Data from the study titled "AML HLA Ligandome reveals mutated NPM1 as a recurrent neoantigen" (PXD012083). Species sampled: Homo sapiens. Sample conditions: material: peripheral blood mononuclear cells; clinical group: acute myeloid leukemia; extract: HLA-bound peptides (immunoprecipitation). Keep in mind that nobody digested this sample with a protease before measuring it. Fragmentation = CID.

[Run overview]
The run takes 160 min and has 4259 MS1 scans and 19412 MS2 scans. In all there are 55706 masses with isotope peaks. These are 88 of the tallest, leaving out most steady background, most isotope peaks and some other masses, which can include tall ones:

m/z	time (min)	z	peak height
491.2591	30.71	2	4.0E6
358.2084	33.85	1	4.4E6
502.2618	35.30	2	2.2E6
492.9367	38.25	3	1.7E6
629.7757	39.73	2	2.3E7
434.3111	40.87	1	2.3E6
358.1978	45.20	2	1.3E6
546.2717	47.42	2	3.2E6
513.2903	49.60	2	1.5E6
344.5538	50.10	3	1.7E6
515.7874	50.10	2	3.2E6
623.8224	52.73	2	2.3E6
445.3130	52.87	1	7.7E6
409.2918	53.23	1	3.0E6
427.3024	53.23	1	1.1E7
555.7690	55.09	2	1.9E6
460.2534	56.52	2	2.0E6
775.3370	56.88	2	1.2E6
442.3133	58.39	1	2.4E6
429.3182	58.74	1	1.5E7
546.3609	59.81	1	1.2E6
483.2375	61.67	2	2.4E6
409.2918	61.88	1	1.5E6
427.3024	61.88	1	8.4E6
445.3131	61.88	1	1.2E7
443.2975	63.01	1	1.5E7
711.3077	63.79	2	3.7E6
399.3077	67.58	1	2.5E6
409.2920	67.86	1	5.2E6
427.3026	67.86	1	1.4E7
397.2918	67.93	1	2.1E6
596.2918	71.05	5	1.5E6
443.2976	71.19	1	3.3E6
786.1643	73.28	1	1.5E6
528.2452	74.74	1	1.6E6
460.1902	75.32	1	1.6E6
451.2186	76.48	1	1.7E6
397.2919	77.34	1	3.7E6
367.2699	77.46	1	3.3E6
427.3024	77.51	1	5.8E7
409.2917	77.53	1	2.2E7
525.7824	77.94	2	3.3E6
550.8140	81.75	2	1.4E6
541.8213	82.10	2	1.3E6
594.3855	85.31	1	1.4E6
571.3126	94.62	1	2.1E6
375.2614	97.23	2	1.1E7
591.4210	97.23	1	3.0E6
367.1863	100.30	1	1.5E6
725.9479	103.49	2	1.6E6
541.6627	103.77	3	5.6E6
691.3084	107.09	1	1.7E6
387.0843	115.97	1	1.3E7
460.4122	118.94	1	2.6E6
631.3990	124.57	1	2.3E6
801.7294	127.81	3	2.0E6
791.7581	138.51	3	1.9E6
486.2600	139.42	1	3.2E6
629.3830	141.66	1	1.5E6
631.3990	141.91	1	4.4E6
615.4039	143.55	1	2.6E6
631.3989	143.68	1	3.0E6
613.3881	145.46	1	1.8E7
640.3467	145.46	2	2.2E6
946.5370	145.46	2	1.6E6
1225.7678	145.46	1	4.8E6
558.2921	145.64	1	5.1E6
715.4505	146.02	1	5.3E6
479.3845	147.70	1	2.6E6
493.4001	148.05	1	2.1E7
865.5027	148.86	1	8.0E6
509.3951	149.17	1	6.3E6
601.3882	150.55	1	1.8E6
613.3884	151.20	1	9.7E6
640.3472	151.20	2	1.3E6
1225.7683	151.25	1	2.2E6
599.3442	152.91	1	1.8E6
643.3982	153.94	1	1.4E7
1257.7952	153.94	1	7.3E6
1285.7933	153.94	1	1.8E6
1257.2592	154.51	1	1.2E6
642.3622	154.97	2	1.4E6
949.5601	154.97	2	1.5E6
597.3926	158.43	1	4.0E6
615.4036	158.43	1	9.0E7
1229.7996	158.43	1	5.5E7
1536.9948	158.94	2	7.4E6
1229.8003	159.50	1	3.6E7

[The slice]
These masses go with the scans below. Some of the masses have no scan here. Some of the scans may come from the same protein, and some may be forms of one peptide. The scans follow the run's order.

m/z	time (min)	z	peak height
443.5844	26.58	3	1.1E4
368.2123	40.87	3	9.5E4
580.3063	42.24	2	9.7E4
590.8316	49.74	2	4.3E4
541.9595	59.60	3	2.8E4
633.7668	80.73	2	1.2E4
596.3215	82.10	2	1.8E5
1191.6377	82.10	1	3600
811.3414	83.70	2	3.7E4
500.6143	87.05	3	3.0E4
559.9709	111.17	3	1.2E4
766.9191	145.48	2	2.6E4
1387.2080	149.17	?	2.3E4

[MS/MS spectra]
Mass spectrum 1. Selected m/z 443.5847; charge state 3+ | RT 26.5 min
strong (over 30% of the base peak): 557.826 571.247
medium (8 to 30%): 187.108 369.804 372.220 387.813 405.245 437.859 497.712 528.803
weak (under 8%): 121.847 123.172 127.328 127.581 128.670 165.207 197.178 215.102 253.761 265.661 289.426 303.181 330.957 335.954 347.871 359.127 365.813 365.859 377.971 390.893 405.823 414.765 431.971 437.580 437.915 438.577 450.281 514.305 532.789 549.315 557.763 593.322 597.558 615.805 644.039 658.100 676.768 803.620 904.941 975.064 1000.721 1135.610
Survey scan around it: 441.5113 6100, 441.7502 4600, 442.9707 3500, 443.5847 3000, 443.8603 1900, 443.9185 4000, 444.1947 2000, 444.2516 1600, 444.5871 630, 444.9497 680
Likeliest peptide: DVSQAQRQIKR, 0.90
From: Putative neutrophil cytosol factor 1B (NCF1B, A6NI72) (or a close relative)
Assigned peaks:
187.11	a2
215.10	b2
372.22	y9+++
405.25	y10+++
414.77	y6++
437.58	precursor-H2O+++
437.92	precursor-NH3+++
450.28	y7++
514.31	y8++
549.32	y9-NH3++
557.83	y9++

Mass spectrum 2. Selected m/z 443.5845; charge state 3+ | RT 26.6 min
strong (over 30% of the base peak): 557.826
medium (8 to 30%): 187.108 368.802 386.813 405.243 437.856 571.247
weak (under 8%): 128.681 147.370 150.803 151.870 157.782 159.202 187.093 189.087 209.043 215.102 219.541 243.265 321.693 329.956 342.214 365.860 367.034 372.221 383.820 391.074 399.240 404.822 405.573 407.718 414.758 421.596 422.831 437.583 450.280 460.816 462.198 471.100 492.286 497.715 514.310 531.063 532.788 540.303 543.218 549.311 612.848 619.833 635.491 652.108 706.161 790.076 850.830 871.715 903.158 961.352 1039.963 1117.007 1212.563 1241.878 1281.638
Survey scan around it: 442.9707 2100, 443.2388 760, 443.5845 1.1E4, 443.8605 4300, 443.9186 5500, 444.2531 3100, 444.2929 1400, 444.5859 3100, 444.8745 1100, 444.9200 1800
Same precursor as scan 1 and at about the same time. Recurring here: scan 1's b2, y6++, y7++, y8++, y9++, y9+++ and y10+++.
Likeliest peptide: DVSQAQRQIKR, 0.90
From: Putative neutrophil cytosol factor 1B (NCF1B, A6NI72) (or a close relative)
Assigned peaks:
187.11	a2
215.10	b2
372.22	y9+++
405.24	y10+++
414.76	y6++
437.58	precursor-H2O+++
450.28	y7++
514.31	y8++
549.31	y9-NH3++
557.83	y9++

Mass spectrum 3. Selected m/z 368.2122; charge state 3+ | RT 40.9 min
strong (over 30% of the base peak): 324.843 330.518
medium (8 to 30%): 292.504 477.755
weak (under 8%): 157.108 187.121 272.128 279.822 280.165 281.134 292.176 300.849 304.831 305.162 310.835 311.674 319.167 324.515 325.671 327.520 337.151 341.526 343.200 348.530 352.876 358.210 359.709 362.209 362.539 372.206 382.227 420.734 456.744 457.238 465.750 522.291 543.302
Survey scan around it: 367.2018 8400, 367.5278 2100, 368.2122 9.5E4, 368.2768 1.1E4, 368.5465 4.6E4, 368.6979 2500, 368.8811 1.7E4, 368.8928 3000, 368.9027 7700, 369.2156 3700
Likeliest peptide: RRFGSRPNL, 0.90
From: Zinc finger protein 467 (ZNF467, Q7Z7K2)
Assigned peaks:
157.11	b2++
343.20	y3
362.21	precursor-H2O+++
362.54	precursor-NH3+++
372.21	b6-NH3++
420.73	b7-NH3++
477.76	b8-NH3++

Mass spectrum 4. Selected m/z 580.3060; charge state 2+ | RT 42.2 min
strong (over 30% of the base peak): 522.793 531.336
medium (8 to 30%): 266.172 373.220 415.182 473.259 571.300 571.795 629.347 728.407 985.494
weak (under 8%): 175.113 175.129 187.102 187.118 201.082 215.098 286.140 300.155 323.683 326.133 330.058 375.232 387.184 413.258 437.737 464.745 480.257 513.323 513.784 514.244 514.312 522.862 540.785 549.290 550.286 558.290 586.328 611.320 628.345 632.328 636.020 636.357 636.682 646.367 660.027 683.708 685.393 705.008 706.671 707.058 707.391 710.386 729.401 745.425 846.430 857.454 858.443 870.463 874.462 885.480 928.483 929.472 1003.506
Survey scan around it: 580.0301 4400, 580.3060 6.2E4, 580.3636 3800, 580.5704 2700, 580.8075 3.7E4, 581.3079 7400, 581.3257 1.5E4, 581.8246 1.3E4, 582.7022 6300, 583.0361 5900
Likeliest peptide: DVAEVDTVRR, 0.99
From: Plectin (PLEC, Q15149)
Assigned peaks:
215.10	b2
286.14	b3
300.16	int(VAE)
323.68	y5++
373.22	y6++
387.18	a4
413.26	y3-NH3
415.18	b4
437.74	y7++
464.75	y8-NH3++
473.26	y8++
513.32	y4-H2O
513.78	y9-H2O++
514.24	b5
514.31	y4-NH3
522.79	y9++
531.34	y4
571.30	precursor-H2O++
571.80	precursor-NH3++
628.35	y5-H2O
629.35	y5-NH3
646.37	y5
728.41	y6-NH3
745.43	y6
857.45	y7-NH3
874.46	y7
928.48	y8-NH3
985.49	b9

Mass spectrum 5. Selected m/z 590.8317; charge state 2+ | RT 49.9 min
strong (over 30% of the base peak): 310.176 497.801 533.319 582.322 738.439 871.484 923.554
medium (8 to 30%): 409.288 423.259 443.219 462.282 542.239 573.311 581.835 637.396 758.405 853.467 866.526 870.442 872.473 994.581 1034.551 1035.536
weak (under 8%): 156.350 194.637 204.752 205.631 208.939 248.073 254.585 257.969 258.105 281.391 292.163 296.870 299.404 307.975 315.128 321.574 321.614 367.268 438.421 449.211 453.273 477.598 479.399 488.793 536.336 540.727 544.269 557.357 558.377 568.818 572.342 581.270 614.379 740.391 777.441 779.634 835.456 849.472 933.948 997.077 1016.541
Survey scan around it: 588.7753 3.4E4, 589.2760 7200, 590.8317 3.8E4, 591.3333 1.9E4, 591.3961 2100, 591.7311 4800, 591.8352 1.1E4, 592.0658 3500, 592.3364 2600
Likeliest peptide: DAAGKTTILYK, 0.99
From: ADP-ribosylation factor 1 (ARF1, P84077) (or a close relative)
Assigned peaks:
258.11	b3
292.16	y2-H2O
310.18	y2
315.13	b4
423.26	y3
443.22	b5
453.27	y8-H2O++
462.28	y8++
488.79	y9-H2O++
497.80	y9++
533.32	y10++
536.34	y4
544.27	b6
581.84	precursor-H2O++
582.32	precursor-NH3++
637.40	y5
738.44	y6
740.39	b8-H2O
758.41	b8
853.47	b9-H2O
866.53	y7
871.48	b9
923.55	y8
994.58	y9
1016.54	b10-H2O
1034.55	b10

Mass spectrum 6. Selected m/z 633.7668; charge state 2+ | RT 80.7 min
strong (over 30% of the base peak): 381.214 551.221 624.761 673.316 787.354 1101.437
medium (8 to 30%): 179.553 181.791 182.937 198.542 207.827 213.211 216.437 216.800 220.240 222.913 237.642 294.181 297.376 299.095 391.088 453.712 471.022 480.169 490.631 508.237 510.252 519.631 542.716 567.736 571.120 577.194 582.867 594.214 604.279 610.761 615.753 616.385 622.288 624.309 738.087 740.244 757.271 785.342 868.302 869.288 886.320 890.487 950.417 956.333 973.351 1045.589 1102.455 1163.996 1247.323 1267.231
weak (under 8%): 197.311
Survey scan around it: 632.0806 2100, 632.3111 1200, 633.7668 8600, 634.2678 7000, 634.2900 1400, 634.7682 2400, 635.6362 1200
Likeliest peptide: GGSDYNYESKF, 0.99
From: Interleukin enhancer-binding factor 3 (ILF3, Q12906)
Assigned peaks:
294.18	y2
299.10	b4-H2O
381.21	y3
480.17	b5
508.24	int(YESK)
510.25	y4
542.72	b10-NH3++
551.22	b10++
567.74	y9-H2O++
577.19	b6-NH3
594.21	b6
624.76	precursor-H2O++
673.32	y5
740.24	b7-NH3
757.27	b7
787.35	y6
868.30	b8-H2O
869.29	b8-NH3
886.32	b8
950.42	y7
956.33	b9-NH3
973.35	b9
1101.44	b10

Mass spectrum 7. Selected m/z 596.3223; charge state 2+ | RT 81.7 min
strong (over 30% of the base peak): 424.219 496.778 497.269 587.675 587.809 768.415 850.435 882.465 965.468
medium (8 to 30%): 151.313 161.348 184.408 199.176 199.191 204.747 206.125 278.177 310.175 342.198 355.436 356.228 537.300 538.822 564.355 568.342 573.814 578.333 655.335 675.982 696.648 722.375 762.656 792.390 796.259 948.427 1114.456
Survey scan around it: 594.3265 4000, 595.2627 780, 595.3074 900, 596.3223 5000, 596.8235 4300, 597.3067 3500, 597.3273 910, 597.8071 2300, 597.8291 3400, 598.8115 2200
Likeliest peptide: LLDQGQLNKY, 0.99
From: Clathrin heavy chain 1 (CLTC, Q00610)
Assigned peaks:
199.18	a2
310.18	y2
342.20	b3
356.23	int(LNK)
424.22	y3
496.78	b9-H2O++
497.27	b9-NH3++
537.30	y4
587.81	precursor-NH3++
655.34	b6
722.38	y6
768.42	b7
850.44	y7
882.47	b8
948.43	y8-NH3
965.47	y8

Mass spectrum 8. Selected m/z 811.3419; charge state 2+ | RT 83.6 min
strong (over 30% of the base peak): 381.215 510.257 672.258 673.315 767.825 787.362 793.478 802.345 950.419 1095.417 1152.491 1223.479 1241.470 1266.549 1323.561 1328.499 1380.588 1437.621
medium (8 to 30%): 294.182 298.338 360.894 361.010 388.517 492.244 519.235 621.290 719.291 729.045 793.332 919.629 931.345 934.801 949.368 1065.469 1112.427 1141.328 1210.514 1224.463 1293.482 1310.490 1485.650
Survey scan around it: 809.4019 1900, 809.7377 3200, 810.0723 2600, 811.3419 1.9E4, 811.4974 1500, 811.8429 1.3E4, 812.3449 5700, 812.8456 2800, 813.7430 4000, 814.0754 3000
Compared with scan 6, the neutral mass is about 355.15 Da heavier. The peaks in common include scan 6's y2, y3, y4, y5, y6 and y7. Moved by the same mass: that scan's b6 to 949.37 (b11 here), b7 to 1112.43 (b12 here), b8 to 1241.47 (b13 here), b9 to 1328.50 (b14 here).
Likeliest peptide: SPGGGGGSDYNYESKF, 0.99
From: Interleukin enhancer-binding factor 3 (ILF3, Q12906)
Assigned peaks:
294.18	y2
381.22	y3
492.24	y4-H2O
510.26	y4
672.26	b9
673.32	y5
719.29	y14++
767.83	y15++
787.36	y6
802.35	precursor-H2O++
931.35	b11-H2O
949.37	b11
950.42	y7
1065.47	y8
1095.42	b12-NH3
1112.43	b12
1152.49	y9
1223.48	b13-H2O
1224.46	b13-NH3
1241.47	b13
1266.55	y11
1310.49	b14-H2O
1323.56	y12
1328.50	b14
1380.59	y13

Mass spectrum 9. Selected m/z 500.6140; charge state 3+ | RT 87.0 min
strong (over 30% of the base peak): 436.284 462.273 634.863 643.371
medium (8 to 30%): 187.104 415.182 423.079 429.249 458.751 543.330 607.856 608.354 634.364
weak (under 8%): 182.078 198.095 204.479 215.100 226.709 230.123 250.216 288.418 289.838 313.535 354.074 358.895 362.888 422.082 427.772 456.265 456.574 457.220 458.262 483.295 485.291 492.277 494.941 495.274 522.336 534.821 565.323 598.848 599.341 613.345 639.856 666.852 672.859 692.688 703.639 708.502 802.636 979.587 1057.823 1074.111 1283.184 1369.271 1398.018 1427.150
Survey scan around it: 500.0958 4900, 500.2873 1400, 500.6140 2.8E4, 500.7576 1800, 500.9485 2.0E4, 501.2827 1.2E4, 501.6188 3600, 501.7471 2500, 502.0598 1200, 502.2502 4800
Against scan 4, this peptide measures about 340.22 Da heavier. The peaks in common include that scan's b2 and b4. Shifted by that mass, divided by the ion's charge: that scan's y6++ to 543.33 (y9++ here), y7++ to 607.86 (y10++ here), y8++ to 643.37 (y11++ here).
Likeliest peptide: DVAEVDTVRRALR, 0.90
From: Plectin (PLEC, Q15149)
Assigned peaks:
215.10	b2
415.18	b4
427.77	y7-NH3++
429.25	y11+++
436.28	y7++
462.27	y12+++
494.94	precursor-NH3+++
495.27	precursor-NH3+++ 13C
534.82	y9-NH3++
543.33	y9++
598.85	y10-H2O++
599.34	y10-NH3++
607.86	y10++
608.35	y10++ 13C
634.36	y11-H2O++
634.86	y11-NH3++
643.37	y11++

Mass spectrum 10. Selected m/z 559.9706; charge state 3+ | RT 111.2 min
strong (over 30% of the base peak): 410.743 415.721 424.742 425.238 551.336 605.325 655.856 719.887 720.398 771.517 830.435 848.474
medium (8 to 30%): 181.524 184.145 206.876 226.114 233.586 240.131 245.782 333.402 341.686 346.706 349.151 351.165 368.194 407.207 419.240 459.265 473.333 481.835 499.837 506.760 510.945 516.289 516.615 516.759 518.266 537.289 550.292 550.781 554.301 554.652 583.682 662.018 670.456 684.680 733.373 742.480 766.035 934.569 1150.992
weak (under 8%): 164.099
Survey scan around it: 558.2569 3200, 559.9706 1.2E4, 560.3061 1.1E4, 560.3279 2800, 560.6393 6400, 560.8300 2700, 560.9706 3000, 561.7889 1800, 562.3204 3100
Likeliest peptide: (pyro)-QKQNRPIPQWIRM, 0.99
From: Putative ribosomal protein eL39-like 5 (RPL39P5, Q59GN2) (or a close relative)
Assigned peaks:
240.13	b2
351.17	b3-NH3
368.19	b3
407.21	y6-NH3++
415.72	y6++
419.24	y3
424.74	b7++
537.29	b9++
554.30	precursor-NH3+++
605.33	y4
655.86	y10++
719.89	y11++
733.37	y5
830.44	y6
848.47	b7

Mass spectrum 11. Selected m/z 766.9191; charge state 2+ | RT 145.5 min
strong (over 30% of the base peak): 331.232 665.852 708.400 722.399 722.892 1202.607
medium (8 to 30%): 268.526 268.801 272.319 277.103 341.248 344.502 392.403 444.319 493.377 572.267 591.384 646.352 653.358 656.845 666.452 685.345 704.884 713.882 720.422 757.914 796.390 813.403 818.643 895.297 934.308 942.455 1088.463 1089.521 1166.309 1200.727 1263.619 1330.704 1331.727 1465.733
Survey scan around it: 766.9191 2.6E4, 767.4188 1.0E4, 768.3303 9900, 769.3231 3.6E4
Likeliest peptide: VEQNTLQEFLKLA, 0.99
From: SH3 domain-binding glutamic acid-rich-like protein 3 (SH3BGRL3, Q9H299)
Assigned peaks:
331.23	y3
444.32	y4
572.27	b5
591.38	y5
656.85	b11-H2O++
665.85	b11++
685.35	b6
713.88	b12-NH3++
720.42	y6
722.40	b12++
757.91	precursor-H2O++
796.39	b7-NH3
813.40	b7
942.46	b8
1089.52	b9
1202.61	b10
1330.70	b11

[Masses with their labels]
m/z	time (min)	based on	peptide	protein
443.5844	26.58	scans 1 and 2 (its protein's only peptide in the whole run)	DVSQAQRQIKR	NCF1B (or a close relative) (rests on one peptide)
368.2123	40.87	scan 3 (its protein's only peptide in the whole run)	RRFGSRPNL	ZNF467 (rests on one peptide)
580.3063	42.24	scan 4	DVAEVDTVRR	PLEC
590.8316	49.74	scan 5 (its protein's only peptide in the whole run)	DAAGKTTILYK	ARF1 (or a close relative) (rests on one peptide)
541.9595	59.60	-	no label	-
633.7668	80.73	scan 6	GGSDYNYESKF	ILF3
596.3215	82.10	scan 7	LLDQGQLNKY	CLTC
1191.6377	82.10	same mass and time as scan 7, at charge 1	LLDQGQLNKY	CLTC
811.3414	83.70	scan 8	SPGGGGGSDYNYESKF	ILF3
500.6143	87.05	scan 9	DVAEVDTVRRALR	PLEC
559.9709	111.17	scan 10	(pyro)-QKQNRPIPQWIRM	RPL39P5 (or a close relative)
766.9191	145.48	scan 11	VEQNTLQEFLKLA	SH3BGRL3
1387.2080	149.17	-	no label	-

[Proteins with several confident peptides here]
- Scans 4 and 9: 2 peptides of Plectin (PLEC, Q15149). These scans cover residues 3146-3158 of its 4684 residues.
- Scans 6 and 8: 2 peptides of Interleukin enhancer-binding factor 3 (ILF3, Q12906). These scans cover residues 792-807 of its 894 residues.